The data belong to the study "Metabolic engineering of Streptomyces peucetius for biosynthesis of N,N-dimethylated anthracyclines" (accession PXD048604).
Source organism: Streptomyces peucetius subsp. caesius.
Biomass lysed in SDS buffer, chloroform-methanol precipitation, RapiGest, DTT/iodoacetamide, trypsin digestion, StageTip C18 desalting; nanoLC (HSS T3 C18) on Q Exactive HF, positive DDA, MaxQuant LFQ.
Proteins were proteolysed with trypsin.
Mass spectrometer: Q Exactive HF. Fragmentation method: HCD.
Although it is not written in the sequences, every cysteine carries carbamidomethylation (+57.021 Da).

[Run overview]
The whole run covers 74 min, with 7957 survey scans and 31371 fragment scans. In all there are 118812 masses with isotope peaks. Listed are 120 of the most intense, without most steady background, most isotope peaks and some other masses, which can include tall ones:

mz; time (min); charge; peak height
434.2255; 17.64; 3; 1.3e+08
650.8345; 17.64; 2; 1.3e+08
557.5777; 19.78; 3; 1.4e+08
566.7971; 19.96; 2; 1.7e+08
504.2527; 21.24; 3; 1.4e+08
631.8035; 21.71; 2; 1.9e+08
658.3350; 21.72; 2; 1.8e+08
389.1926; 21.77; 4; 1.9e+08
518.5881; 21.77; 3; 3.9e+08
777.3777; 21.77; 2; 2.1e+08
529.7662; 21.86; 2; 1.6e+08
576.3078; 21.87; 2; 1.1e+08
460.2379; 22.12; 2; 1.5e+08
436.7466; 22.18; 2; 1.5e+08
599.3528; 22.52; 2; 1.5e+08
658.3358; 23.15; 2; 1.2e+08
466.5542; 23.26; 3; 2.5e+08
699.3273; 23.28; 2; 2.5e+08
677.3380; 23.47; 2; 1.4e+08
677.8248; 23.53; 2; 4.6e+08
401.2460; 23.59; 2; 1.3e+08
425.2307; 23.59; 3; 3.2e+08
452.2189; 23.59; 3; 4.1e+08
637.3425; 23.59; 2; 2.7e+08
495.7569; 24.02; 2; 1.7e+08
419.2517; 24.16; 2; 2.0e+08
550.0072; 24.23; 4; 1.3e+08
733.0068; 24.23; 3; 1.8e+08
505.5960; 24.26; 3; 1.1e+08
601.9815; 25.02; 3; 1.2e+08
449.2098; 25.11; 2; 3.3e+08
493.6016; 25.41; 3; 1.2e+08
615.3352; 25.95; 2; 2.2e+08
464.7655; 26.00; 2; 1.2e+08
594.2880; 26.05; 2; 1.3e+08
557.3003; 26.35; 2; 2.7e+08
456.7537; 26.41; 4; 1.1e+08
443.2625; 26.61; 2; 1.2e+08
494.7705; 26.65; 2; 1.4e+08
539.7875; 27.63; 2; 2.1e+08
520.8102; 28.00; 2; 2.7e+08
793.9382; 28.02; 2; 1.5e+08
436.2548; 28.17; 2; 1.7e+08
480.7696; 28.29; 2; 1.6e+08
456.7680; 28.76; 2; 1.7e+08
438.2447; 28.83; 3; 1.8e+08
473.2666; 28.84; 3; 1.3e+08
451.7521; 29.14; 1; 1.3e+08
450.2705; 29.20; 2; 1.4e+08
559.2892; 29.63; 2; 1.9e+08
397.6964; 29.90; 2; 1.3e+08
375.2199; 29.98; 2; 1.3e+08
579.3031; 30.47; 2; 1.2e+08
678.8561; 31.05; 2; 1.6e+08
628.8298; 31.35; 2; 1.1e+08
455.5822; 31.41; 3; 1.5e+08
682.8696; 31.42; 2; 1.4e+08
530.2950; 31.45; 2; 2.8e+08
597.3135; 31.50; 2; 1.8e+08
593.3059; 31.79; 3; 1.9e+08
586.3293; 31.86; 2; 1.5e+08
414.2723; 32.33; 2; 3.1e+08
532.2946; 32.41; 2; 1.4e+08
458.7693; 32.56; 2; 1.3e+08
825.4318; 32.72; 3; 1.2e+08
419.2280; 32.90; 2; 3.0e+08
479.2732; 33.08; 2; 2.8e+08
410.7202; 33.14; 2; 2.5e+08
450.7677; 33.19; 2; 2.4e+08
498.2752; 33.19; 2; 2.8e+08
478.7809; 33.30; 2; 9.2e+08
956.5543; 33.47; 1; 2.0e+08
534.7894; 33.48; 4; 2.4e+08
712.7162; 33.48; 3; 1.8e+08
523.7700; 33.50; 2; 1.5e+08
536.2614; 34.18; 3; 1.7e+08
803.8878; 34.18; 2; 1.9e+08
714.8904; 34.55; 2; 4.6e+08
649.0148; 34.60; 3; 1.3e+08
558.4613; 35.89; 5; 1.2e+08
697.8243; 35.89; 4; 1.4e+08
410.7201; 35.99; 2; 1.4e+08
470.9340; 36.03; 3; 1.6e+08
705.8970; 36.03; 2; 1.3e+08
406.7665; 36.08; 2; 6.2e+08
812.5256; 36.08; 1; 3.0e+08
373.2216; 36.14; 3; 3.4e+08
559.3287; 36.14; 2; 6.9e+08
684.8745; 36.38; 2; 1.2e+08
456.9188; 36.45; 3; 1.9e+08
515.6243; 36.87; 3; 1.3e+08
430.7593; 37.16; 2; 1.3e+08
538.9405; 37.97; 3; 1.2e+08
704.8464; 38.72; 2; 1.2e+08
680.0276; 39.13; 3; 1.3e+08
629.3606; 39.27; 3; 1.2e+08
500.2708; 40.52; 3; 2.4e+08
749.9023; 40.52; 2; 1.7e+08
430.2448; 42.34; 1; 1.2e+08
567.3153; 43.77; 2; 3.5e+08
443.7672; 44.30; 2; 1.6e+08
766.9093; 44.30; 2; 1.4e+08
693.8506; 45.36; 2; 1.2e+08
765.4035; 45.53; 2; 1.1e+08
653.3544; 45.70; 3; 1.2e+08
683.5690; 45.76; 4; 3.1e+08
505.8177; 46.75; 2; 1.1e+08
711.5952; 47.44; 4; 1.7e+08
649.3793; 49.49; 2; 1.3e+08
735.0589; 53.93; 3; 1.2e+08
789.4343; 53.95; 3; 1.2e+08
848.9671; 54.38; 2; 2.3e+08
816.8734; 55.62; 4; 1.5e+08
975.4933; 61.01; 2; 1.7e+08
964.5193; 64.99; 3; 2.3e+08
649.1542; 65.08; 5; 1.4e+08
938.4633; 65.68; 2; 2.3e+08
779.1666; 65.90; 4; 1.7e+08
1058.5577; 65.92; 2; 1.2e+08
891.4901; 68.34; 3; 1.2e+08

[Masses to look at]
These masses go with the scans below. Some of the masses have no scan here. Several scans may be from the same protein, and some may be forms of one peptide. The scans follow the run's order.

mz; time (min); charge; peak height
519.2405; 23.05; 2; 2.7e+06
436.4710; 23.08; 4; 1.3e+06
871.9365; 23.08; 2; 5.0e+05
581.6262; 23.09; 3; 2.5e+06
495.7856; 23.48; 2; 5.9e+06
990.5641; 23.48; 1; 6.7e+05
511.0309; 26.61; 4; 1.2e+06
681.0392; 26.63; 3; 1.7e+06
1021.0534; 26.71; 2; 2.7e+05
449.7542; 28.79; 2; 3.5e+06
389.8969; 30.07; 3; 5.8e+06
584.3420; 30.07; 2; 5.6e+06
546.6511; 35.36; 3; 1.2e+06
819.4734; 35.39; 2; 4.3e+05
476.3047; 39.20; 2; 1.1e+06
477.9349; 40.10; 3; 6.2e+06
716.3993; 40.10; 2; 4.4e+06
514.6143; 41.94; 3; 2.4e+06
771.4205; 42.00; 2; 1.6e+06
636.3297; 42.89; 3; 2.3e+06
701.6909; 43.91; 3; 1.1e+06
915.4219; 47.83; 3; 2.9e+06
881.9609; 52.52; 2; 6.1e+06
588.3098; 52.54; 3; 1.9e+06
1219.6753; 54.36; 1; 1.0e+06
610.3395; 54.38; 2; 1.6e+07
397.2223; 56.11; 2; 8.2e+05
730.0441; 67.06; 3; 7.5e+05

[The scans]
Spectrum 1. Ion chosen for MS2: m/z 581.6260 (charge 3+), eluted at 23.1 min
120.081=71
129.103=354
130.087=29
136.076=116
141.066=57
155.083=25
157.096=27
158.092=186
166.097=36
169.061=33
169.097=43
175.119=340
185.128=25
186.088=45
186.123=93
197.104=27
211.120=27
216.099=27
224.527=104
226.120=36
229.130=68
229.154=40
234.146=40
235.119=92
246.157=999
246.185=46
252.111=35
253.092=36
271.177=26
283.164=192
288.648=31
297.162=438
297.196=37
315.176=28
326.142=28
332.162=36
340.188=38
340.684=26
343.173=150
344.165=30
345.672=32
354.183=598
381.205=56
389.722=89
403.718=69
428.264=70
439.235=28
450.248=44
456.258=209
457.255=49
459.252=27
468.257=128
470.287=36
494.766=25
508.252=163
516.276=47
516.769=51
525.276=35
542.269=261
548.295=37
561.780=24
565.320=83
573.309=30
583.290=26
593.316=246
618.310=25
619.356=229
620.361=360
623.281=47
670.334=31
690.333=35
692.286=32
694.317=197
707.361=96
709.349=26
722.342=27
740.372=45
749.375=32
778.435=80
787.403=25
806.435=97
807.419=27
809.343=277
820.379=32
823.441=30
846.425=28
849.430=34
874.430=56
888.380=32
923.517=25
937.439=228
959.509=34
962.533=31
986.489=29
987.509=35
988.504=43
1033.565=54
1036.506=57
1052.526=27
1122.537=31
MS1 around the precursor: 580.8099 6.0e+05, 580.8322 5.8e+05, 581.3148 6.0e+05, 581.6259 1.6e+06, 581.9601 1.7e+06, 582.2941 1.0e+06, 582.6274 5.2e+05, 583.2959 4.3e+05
Proposed sequence: RGELHNVKDADFDAR
Est. probability: 99%
Protein: Release factor glutamine methyltransferase (prmC, A0ABY6IFA8)
Labelled peaks: F immonium 120.08, y1-NH3 158.09, y1 175.12, b2-NH3 197.10, y2-NH3 229.13, y2 246.16, int HN 252.11, b5-NH3++ 288.65, b5++ 297.16, a3 315.18, b3 343.17, b6-NH3++ 345.67, b6++ 354.18, b7++ 403.72, a4 428.26, b4-NH3 439.24, b4 456.26, b8-NH3++ 459.25, y4 508.25, b9-H2O++ 516.28, b9-NH3++ 516.77, b9++ 525.28, a5 565.32, b5 593.32, b11++ 618.31, y5 623.28, b6-NH3 690.33, y6 694.32, b6 707.36, a7 778.44, b7 806.44, y7 809.34, y8 937.44, y9 1036.51

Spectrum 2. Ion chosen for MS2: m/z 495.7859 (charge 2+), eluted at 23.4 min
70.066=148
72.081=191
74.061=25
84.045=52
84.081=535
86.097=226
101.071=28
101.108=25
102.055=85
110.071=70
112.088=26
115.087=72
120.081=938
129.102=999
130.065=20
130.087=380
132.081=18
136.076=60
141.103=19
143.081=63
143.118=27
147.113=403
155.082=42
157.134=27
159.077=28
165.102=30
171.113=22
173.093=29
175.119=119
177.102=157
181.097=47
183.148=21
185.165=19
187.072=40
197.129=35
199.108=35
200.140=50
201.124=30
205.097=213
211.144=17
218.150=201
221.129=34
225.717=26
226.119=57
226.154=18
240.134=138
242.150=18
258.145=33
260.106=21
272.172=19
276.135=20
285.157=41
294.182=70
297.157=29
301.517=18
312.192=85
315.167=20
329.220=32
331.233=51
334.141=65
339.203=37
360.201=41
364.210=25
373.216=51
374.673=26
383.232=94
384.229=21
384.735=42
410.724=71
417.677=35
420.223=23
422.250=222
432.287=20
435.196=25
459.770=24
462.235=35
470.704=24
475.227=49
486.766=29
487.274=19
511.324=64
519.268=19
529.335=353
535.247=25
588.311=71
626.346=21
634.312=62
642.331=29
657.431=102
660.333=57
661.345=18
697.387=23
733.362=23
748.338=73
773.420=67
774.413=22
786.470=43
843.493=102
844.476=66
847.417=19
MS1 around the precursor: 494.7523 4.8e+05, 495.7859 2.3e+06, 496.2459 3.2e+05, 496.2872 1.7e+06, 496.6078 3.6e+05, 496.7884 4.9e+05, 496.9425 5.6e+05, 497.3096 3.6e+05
Proposed sequence: FGEKPTLAK
Est. probability: 99%
Protein: Peptidyl-prolyl cis-trans isomerase (OGH68_06850, A0ABY6I2K7)
Labelled peaks: P immonium 70.07, T immonium 74.06, E-H2O immonium 84.05, K-NH3 immonium 84.08, L/I immonium 86.10, K immonium 101.11, E immonium 102.06, F immonium 120.08, y1-H2O 129.10, y1-NH3 130.09, y1 147.11, int GE-CO 159.08, int PT-CO 171.11, a2 177.10, int PT-H2O 181.10, int GE 187.07, int PT 199.11, y2-H2O 200.14, y2-NH3 201.12, b2 205.10, y2 218.15, int KP 226.15, int EK-H2O 240.13, int EK 258.15, int PTL-H2O 294.18, int GEK-H2O 297.16, int PTL 312.19, int GEK 315.17, y6++ 329.22, y3 331.23, b3 334.14, int PTLA 383.23, y7-H2O++ 384.74, y8++ 422.25, y4 432.29, b4 462.24, p-NH3++ 487.27, y5-H2O 511.32, y5 529.34, b6-H2O 642.33, y6 657.43, b6 660.33, b7 773.42, y7 786.47, y8 843.49

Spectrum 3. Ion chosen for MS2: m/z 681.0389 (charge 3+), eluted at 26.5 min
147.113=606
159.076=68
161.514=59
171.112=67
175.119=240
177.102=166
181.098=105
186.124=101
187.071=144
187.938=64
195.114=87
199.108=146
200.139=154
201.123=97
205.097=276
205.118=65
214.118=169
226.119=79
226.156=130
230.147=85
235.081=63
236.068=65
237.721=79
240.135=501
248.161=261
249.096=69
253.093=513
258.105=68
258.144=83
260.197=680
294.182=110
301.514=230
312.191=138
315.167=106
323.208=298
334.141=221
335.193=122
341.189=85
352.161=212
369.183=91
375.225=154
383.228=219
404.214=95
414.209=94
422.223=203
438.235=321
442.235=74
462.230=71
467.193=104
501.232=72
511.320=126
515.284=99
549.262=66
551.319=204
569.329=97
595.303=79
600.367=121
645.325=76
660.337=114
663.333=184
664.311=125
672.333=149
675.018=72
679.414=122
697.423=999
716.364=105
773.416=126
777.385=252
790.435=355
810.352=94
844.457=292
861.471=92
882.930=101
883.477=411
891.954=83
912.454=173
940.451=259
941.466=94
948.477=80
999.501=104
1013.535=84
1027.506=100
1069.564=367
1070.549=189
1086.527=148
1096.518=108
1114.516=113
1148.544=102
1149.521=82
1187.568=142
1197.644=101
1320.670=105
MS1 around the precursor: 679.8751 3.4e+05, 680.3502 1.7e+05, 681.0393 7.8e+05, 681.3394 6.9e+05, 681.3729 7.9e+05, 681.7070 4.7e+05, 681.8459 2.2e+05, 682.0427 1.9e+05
Relative to scan 2, the neutral mass is about 1050.54 Da heavier. Recurring here: scan 2's b2, b3, b4, b6, b7 and y1.
Proposed sequence: FGEKPTLAKGEGEPPKDLK
Est. probability: 99%
Protein: Peptidyl-prolyl cis-trans isomerase (OGH68_06850, A0ABY6I2K7)
Labelled peaks: y1 147.11, a2 177.10, b2 205.10, y2 260.20, int PTL-H2O 294.18, int PTL 312.19, int GEK 315.17, int PPK 323.21, b3 334.14, y3 375.23, int PTLA 383.23, int PPKD 438.24, b4 462.23, int PTLAK 511.32, b10++ 515.28, int PPKDL 551.32, y5 600.37, b6 660.34, y6-H2O 679.41, y6 697.42, b7 773.42, y15++ 790.44, b8 844.46, b17-NH3++ 882.93, y8 883.48, y10 1069.56, y11 1197.64
Probable second peptide in the scan: GRAEYSLYSSTK, charge 2, m/z 681.34; its peaks: y2 248.16, y3 335.19, b4 414.21, y4 422.22, b7 777.39, b8 940.45, b10 1114.52, y10 1148.54

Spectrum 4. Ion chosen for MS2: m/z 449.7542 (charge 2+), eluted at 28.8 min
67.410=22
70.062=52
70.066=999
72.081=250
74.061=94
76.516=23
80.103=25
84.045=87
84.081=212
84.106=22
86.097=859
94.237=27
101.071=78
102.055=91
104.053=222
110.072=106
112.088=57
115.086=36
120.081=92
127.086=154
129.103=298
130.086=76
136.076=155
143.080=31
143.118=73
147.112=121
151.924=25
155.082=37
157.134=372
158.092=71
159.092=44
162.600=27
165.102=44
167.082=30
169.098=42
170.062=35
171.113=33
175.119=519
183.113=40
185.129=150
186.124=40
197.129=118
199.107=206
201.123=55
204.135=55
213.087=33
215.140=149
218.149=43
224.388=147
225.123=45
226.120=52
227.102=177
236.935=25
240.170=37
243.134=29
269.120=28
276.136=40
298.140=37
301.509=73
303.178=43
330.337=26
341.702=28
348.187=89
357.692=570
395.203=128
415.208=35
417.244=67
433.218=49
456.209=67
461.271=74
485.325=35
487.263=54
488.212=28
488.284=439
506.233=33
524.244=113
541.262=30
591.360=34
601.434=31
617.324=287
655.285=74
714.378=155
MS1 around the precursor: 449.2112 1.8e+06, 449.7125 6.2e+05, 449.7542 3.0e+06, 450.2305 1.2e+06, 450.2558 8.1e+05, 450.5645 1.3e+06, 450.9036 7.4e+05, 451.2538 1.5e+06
Proposed sequence: LAPEALER
Est. probability: 95%
Protein: Ppx/GppA family phosphatase (OGH68_14240, A0ABY6I6R2)
Labelled peaks: P immonium 70.07, E-H2O immonium 84.05, L/I immonium 86.10, E immonium 102.06, R-NH3 immonium 112.09, a2 157.13, y1-NH3 158.09, int AP 169.10, y1 175.12, b2 185.13, int PE-CO 199.11, int LE-CO 215.14, int LE-H2O 225.12, int PE 227.10, int LE 243.13, int APE 298.14, y6++ 357.69, y3 417.24, y4 488.28, y5 617.32, y6 714.38

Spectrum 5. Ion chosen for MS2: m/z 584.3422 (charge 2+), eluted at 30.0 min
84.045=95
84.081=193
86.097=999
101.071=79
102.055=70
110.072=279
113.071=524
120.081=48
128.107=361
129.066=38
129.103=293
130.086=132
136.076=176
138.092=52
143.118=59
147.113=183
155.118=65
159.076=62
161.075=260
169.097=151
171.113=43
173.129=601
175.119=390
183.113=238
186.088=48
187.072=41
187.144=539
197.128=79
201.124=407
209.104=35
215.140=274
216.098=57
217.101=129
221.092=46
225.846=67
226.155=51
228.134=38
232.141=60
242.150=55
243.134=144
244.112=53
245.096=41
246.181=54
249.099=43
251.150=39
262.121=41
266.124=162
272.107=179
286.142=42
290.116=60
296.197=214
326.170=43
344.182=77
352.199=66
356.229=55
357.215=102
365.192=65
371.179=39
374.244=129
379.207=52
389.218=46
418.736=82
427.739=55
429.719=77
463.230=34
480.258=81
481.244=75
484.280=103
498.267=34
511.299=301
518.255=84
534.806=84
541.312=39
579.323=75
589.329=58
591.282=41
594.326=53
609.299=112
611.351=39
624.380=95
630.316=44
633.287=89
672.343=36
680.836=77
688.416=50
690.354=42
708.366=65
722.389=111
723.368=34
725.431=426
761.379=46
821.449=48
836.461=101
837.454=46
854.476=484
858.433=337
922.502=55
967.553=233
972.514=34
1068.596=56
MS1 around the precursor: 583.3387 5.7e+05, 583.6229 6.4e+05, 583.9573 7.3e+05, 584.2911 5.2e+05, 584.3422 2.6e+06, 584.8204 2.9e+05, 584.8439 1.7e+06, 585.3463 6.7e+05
Proposed sequence: VTIETLHQVK
Est. probability: 99%
Labelled peaks: E-H2O immonium 84.05, K-NH3 immonium 84.08, L/I immonium 86.10, Q immonium 101.07, E immonium 102.06, H immonium 110.07, y1-H2O 129.10, y1-NH3 130.09, y1 147.11, a2 173.13, b2-H2O 183.11, int TI-CO 187.14, int TI-H2O 197.13, b2 201.12, int TI 215.14, int QV 228.13, int IE 243.13, y2 246.18, int LH 251.15, int HQ 266.12, b3-H2O 296.20, int TIE-H2O 326.17, int TIE 344.18, int TLH 352.20, y3-H2O 356.23, y3-NH3 357.22, int HQV 365.19, y3 374.24, int LHQ 379.21, y7-H2O++ 418.74, y7++ 427.74, int TLHQ 480.26, y8++ 484.28, y4 511.30, y9++ 534.81, y5 624.38, y6 725.43, y7-H2O 836.46, y7-NH3 837.45, y7 854.48, b8 922.50, y8 967.55, y9 1068.60

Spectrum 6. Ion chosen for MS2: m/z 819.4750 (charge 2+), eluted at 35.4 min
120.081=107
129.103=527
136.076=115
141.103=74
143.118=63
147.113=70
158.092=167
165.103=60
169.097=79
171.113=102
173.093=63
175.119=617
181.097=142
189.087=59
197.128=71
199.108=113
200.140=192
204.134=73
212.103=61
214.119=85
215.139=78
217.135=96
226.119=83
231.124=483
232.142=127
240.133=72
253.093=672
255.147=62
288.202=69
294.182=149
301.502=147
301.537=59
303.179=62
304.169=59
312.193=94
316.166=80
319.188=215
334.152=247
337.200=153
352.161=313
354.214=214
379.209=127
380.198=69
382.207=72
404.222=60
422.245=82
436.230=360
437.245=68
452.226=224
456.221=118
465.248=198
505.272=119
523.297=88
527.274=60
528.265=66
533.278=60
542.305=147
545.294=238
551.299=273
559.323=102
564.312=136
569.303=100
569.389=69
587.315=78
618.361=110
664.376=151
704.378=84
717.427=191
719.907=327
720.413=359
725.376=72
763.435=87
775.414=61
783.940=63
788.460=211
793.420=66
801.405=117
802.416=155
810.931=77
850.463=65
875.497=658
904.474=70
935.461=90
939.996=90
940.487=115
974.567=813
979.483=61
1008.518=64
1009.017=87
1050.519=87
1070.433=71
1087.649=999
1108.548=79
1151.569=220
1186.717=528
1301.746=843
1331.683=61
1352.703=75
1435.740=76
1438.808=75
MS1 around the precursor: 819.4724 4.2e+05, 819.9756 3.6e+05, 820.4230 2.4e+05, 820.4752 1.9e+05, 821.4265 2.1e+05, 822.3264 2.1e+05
Proposed sequence: AKHDVIVSAVLTTQR
Est. probability: 99%
Labelled peaks: int AV-CO 143.12, y1-NH3 158.09, int AV 171.11, y1 175.12, int LT-H2O 197.13, b2 200.14, int LT 215.14, int HD 253.09, y2 303.18, b3-H2O 319.19, b3 337.20, int HDV 352.16, y3 404.22, b4 452.23, int HDVI 465.25, y4 505.27, a5 523.30, b5-H2O 533.28, b5 551.30, y5 618.36, b6 664.38, y6 717.43, y13++ 719.91, y13++ 13C 720.41, y7 788.46, y8 875.50, y9 974.57, y10 1087.65, y11 1186.72, y12 1301.75, y13 1438.81

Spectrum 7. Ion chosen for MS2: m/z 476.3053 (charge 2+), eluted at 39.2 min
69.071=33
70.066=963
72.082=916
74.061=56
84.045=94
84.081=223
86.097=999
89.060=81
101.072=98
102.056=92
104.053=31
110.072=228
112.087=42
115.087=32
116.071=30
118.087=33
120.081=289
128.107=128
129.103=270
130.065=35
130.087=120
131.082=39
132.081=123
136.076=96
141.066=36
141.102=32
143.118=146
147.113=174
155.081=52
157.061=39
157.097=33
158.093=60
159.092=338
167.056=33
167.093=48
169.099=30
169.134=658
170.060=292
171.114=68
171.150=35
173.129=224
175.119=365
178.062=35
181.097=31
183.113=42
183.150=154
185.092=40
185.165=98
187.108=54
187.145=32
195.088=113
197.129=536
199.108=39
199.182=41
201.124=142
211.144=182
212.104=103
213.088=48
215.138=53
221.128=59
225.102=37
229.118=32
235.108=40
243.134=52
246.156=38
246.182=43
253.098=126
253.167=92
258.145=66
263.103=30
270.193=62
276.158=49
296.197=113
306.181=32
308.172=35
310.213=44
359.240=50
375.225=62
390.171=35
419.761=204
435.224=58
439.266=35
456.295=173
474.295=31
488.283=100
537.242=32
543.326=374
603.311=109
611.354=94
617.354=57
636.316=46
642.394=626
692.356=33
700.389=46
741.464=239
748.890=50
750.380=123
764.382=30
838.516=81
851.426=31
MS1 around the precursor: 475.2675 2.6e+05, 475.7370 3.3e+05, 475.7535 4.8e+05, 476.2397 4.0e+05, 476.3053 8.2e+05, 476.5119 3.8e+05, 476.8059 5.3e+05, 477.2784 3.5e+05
Proposed sequence: IPVVSPIAR
Est. probability: 99%
Labelled peaks: P immonium 70.07, V immonium 72.08, L/I immonium 86.10, R-NH3 immonium 112.09, int SP-CO 157.10, y1-NH3 158.09, int VS-H2O 169.10, int PV-CO 169.13, y1 175.12, a2 183.15, int SP 185.09, int VS 187.11, int PV 197.13, b2 211.14, y2 246.16, int PVV 296.20, b3 310.21, y3 359.24, y8++ 419.76, y4-NH3 439.27, y4 456.30, y5 543.33, y6 642.39, y7 741.46, y8 838.52

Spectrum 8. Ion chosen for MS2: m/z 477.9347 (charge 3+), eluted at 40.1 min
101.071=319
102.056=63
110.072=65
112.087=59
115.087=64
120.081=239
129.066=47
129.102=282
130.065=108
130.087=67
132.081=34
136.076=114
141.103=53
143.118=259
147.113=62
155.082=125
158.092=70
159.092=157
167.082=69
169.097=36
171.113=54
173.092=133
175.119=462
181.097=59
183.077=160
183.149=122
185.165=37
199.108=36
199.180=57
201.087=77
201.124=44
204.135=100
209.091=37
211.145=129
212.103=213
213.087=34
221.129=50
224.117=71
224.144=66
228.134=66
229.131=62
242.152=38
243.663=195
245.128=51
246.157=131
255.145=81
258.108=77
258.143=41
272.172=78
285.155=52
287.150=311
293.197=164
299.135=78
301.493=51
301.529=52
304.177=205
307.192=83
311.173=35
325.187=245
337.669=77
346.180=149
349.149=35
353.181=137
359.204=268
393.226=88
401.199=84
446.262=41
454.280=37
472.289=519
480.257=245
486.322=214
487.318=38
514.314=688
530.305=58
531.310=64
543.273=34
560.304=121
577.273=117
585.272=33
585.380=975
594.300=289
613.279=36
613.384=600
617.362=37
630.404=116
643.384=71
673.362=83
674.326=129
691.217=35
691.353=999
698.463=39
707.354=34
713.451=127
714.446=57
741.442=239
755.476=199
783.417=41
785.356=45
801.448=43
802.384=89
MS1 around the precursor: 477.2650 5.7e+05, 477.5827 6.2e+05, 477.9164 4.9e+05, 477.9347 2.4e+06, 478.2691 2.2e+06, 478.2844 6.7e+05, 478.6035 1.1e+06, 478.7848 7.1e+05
Proposed sequence: FRPLVQPNSFAR
Est. probability: 99%
Labelled peaks: Q immonium 101.07, R-NH3 immonium 112.09, F immonium 120.08, y1-NH3 158.09, y1 175.12, y2-NH3 229.13, y2 246.16, b2-NH3 287.15, int PNS 299.14, b2 304.18, b5++ 307.19, int VQP 325.19, y6-NH3++ 337.67, y6++ 346.18, int NSF 349.15, y3 393.23, y4 480.26, a4 486.32, b4 514.31, y5-NH3 577.27, y5 594.30, b5 613.38, y6-NH3 674.33, y6 691.35, a6 713.45, b6 741.44, y7-NH3 802.38

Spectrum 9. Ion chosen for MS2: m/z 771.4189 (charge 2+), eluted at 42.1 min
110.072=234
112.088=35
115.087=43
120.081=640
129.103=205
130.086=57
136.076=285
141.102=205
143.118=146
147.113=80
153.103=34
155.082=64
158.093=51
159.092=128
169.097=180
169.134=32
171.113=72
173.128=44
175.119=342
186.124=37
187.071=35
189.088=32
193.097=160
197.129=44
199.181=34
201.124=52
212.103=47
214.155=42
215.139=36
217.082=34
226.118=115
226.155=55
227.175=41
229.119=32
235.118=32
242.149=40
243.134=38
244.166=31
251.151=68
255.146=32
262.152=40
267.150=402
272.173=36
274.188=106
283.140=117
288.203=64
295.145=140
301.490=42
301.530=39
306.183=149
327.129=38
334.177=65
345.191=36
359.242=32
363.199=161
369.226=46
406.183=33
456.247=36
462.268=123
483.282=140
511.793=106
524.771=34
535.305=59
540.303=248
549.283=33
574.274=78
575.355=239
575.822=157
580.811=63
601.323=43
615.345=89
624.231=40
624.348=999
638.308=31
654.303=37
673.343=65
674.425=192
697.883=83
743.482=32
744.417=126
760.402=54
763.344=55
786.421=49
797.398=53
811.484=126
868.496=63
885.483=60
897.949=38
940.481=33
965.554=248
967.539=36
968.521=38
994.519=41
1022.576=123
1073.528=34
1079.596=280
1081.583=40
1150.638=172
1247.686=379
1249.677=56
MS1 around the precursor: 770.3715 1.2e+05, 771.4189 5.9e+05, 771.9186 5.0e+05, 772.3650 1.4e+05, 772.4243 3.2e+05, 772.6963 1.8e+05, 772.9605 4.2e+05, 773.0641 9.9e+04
Proposed sequence: FFPAGGPGHVLVTSR
Est. probability: 99%
Labelled peaks: H immonium 110.07, R-NH3 immonium 112.09, F immonium 120.08, int PA-CO 141.10, int GP 155.08, y1-NH3 158.09, int PA 169.10, int VT-CO 173.13, y1 175.12, int TS 189.09, int VT 201.12, int GGP 212.10, int PAG 226.12, y2 262.15, a2 267.15, int PAGG 283.14, b2 295.15, y3-H2O 345.19, y3 363.20, y4 462.27, y9++ 483.28, y10++ 511.79, y11++ 540.30, y5 575.36, y12++ 575.82, y13-H2O++ 615.35, y13++ 624.35, y6 674.43, y14++ 697.88, y7 811.48, y8 868.50, y9 965.55, y10 1022.58, y11 1079.60, y12 1150.64, y13 1247.69

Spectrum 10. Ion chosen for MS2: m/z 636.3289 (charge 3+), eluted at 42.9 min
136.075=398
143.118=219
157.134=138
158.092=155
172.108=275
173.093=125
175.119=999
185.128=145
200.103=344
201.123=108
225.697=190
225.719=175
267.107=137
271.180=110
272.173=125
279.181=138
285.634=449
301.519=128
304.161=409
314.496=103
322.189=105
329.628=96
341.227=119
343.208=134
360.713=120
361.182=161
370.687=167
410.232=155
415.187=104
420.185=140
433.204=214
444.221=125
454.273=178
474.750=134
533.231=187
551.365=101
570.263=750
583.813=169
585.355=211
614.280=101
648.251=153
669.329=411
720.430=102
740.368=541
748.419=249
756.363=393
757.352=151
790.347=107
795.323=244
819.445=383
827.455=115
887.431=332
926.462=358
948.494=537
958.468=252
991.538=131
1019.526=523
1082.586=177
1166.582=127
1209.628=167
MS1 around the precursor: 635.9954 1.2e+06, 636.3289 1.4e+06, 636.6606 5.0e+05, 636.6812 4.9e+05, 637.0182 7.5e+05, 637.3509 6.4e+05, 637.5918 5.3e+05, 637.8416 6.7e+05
Proposed sequence: IARPFYAEAFAVHEER isolated at M+1
Est. probability: 99%
Labelled peaks: Y immonium 136.08, a2 157.13, y1-NH3 158.09, y1 175.12, b2 185.13, int HE 267.11, y4++ 285.63, y2 304.16, b3 341.23, y6++ 370.69, b7++ 410.23, y3-H2O 415.19, y3 433.20, y7++ 444.22, b8++ 474.75, y4 570.26, b5 585.36, y5 669.33, y6 740.37, b6 748.42, b7 819.45, y7 887.43, b8 948.49, y8 958.47, a9 991.54, b9 1019.53, b10 1166.58

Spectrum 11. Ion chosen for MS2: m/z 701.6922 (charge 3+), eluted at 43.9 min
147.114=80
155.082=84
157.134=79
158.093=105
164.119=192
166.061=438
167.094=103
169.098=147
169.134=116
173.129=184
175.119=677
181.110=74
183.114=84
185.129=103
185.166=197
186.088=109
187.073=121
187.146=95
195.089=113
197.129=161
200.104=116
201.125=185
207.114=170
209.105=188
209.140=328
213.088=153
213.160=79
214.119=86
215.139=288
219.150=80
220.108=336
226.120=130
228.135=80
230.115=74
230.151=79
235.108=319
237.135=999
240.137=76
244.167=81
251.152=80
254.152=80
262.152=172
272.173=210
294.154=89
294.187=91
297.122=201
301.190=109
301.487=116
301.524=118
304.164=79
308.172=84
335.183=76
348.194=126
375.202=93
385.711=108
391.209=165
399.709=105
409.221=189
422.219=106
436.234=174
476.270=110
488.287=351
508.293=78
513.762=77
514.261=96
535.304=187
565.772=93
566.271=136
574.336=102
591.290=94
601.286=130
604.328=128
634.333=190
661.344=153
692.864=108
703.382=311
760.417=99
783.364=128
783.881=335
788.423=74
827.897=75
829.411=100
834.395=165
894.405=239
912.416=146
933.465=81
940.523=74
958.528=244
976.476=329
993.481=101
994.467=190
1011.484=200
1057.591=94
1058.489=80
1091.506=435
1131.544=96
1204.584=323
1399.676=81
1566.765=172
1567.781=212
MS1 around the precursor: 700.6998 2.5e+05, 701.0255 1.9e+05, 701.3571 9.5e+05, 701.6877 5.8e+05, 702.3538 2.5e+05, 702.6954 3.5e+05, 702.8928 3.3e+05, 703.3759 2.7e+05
Proposed sequence: VHGGAIPAGHLDFEPDLAER isolated at M+2
Est. probability: 99%
Labelled peaks: y1-NH3 158.09, y1 175.12, int GGA 186.09, a2 209.14, int PAG 226.12, b2 237.14, b3 294.15, y2 304.16, int GHL 308.17, y3 375.20, b5 422.22, y4 488.29, b6 535.30, int PAGHLD 591.29, b8 703.38, b9 760.42, y14++ 783.88, y7 829.41, y8 976.48, y9 1091.51, y10 1204.58, y14 1566.77, y14 13C 1567.78

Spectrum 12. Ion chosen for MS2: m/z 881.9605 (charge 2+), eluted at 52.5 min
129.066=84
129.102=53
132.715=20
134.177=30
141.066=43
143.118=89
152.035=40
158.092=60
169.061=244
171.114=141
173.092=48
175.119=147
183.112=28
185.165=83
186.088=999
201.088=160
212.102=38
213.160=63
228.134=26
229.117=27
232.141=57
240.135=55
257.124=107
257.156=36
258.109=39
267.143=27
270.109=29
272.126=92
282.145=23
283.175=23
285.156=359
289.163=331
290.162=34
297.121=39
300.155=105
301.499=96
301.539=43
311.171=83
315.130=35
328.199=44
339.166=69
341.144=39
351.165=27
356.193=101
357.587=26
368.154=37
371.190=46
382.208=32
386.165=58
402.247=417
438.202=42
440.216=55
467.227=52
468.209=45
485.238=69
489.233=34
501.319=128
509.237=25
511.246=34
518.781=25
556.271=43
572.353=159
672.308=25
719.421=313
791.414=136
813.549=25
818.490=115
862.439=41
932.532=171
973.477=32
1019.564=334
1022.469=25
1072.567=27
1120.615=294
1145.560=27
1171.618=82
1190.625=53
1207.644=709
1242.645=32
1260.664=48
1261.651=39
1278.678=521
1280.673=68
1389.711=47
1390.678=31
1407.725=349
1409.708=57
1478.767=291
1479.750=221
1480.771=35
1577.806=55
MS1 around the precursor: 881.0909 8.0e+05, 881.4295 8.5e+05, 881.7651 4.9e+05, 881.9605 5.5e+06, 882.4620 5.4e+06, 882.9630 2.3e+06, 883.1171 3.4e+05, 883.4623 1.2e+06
Proposed sequence: GQVAEASTSNVFAVIGGR
Est. probability: 99%
Labelled peaks: int VA-CO 143.12, a2 158.09, b2-NH3 169.06, int VA 171.11, int AE-CO 173.09, y1 175.12, int VI-CO 185.17, b2 186.09, int AE 201.09, int VI 213.16, int QV 228.13, y2 232.14, b3-H2O 267.14, int AEA 272.13, int VAE-H2O 282.15, b3 285.16, y3 289.16, int VAE 300.16, a4 328.20, b4-NH3 339.17, b4 356.19, int VAEA 371.19, y4 402.25, b5-H2O 467.23, b5-NH3 468.21, b5 485.24, y5 501.32, b6 556.27, y6 572.35, y7 719.42, y8 818.49, y9 932.53, y10 1019.56, y11 1120.62, y12-NH3 1190.63, y12 1207.64, y13-H2O 1260.66, y13-NH3 1261.65, y13 1278.68, y14-H2O 1389.71, y14 1407.73, y15 1478.77

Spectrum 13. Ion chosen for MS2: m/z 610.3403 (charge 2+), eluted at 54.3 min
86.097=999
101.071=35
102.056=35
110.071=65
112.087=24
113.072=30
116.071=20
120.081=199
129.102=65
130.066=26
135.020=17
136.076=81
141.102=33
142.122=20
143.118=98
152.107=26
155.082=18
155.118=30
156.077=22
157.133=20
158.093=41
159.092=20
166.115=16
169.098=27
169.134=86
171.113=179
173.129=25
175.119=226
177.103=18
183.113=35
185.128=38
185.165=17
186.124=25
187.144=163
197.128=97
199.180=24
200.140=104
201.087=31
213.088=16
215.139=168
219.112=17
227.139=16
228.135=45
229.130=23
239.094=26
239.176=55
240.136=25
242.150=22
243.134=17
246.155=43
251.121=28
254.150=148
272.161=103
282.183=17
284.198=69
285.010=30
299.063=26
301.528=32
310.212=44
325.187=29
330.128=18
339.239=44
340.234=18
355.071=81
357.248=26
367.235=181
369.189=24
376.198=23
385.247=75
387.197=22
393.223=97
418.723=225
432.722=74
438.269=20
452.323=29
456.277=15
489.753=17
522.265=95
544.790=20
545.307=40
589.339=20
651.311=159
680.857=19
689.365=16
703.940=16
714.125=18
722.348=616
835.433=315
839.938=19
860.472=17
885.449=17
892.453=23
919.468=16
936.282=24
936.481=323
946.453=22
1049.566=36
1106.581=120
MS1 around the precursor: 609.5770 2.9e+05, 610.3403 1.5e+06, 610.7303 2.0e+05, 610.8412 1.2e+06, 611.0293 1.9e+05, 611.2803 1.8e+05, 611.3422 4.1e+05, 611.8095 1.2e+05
Proposed sequence: IGLTIAEEFAR
Est. probability: 99%
Labelled peaks: L/I immonium 86.10, E immonium 102.06, R-NH3 immonium 112.09, F immonium 120.08, a2 143.12, int IA-CO 157.13, y1-NH3 158.09, b2 171.11, y1 175.12, int IA 185.13, int LT-CO 187.14, int LT-H2O 197.13, int AE 201.09, int LT 215.14, int FA 219.11, y2-NH3 229.13, y2 246.16, int GLT-H2O 254.15, int GLT 272.16, b3 284.20, int AEE 330.13, a4 357.25, b4-H2O 367.24, y3-NH3 376.20, b4 385.25, y3 393.22, y4 522.27, y10-H2O++ 544.79, y5 651.31, y6 722.35, y7 835.43, y8 936.48, y9 1049.57, y10 1106.58

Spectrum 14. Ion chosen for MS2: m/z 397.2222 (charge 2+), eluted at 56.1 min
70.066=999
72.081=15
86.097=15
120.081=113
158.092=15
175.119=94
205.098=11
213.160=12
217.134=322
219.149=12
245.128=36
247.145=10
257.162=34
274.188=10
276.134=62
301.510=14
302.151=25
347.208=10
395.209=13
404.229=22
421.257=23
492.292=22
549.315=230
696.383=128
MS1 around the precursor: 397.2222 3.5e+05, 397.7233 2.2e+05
Proposed sequence: IMGFGLR
Est. probability: 25%
Not ruled out: anything else [75%]
Labelled peaks: L/I immonium 86.10, F immonium 120.08, y1-NH3 158.09, y1 175.12, a2 217.13, b2 245.13, b3 302.15, y4 492.29, y5 549.32

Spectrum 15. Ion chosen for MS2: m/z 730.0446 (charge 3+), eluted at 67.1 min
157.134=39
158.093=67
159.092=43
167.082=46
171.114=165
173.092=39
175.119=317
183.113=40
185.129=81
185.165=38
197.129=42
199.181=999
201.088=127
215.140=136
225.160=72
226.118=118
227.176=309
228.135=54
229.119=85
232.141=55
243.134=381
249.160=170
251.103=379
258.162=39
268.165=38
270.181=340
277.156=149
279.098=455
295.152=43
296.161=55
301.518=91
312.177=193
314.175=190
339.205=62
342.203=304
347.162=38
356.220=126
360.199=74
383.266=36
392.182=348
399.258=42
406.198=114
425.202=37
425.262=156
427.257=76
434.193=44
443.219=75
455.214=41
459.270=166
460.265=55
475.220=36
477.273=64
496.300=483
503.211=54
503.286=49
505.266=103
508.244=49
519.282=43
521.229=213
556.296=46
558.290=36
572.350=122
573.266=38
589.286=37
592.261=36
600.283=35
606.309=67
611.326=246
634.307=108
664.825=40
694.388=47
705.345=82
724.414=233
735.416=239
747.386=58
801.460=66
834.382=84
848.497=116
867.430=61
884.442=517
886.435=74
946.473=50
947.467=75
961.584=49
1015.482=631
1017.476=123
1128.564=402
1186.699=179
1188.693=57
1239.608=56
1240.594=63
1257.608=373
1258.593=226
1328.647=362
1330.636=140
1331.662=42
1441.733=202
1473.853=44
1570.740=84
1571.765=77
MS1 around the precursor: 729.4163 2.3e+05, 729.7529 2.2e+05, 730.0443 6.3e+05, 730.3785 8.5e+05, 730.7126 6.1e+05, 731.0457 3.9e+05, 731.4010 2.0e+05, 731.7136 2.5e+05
Proposed sequence: IIDYLELAELMCLDALHR
Est. probability: 99%
Labelled peaks: int LA-CO 157.13, y1-NH3 158.09, int AE-CO 173.09, y1 175.12, int LA 185.13, a2 199.18, int AE 201.09, int LE-CO 215.14, b2 227.18, int ID 229.12, int LE 243.13, int YL-CO 249.16, int DY-CO 251.10, int YL 277.16, int DY 279.10, y2-NH3 295.15, y2 312.18, b3 342.20, int LEL 356.22, int IDY 392.18, int YLE 406.20, y3 425.26, int LELA 427.26, a4 477.27, y4 496.30, b4 505.27, y8++ 508.24, int YLEL 519.28, y5 611.33, y11++ 664.83, y6 724.41, b6 747.39, y7 884.44, y8 1015.48, y9 1128.56, y10-H2O 1239.61, y10 1257.61, y11 1328.65, y12 1441.73

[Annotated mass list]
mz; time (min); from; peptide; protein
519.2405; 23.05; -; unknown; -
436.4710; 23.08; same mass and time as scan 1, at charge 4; RGELHNVKDADFDAR; prmC
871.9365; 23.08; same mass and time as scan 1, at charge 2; RGELHNVKDADFDAR; prmC
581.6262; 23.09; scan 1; RGELHNVKDADFDAR; prmC
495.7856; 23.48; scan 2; FGEKPTLAK; Peptidyl-prolyl cis-trans isomerase (A0ABY6I2K7)
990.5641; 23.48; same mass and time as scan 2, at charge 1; FGEKPTLAK; Peptidyl-prolyl cis-trans isomerase (A0ABY6I2K7)
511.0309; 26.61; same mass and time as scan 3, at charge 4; FGEKPTLAKGEGEPPKDLK; Peptidyl-prolyl cis-trans isomerase (A0ABY6I2K7)
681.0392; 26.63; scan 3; FGEKPTLAKGEGEPPKDLK; Peptidyl-prolyl cis-trans isomerase (A0ABY6I2K7)
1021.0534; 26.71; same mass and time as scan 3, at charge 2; FGEKPTLAKGEGEPPKDLK; Peptidyl-prolyl cis-trans isomerase (A0ABY6I2K7)
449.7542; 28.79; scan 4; LAPEALER; Ppx/GppA family phosphatase (A0ABY6I6R2)
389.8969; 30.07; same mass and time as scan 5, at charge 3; VTIETLHQVK; -
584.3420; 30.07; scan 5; VTIETLHQVK; -
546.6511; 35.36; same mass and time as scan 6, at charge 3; AKHDVIVSAVLTTQR; -
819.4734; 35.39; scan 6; AKHDVIVSAVLTTQR; -
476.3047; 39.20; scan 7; IPVVSPIAR; -
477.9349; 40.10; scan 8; FRPLVQPNSFAR; -
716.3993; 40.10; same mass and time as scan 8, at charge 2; FRPLVQPNSFAR; -
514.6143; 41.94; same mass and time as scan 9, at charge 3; FFPAGGPGHVLVTSR; -
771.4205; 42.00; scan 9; FFPAGGPGHVLVTSR; -
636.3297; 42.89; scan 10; IARPFYAEAFAVHEER isolated at M+1; -
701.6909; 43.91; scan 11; VHGGAIPAGHLDFEPDLAER isolated at M+2; -
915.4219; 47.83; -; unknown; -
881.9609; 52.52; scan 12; GQVAEASTSNVFAVIGGR; -
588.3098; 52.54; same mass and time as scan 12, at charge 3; GQVAEASTSNVFAVIGGR; -
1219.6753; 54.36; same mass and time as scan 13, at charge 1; IGLTIAEEFAR; -
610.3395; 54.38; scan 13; IGLTIAEEFAR; -
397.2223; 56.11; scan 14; IMGFGLR (only a guess); -
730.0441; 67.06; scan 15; IIDYLELAELMCLDALHR; -

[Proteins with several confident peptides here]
- Scans 2 and 3: 2 peptides of Peptidyl-prolyl cis-trans isomerase (OGH68_06850, A0ABY6I2K7). These scans cover residues 46-64 of its 313 residues.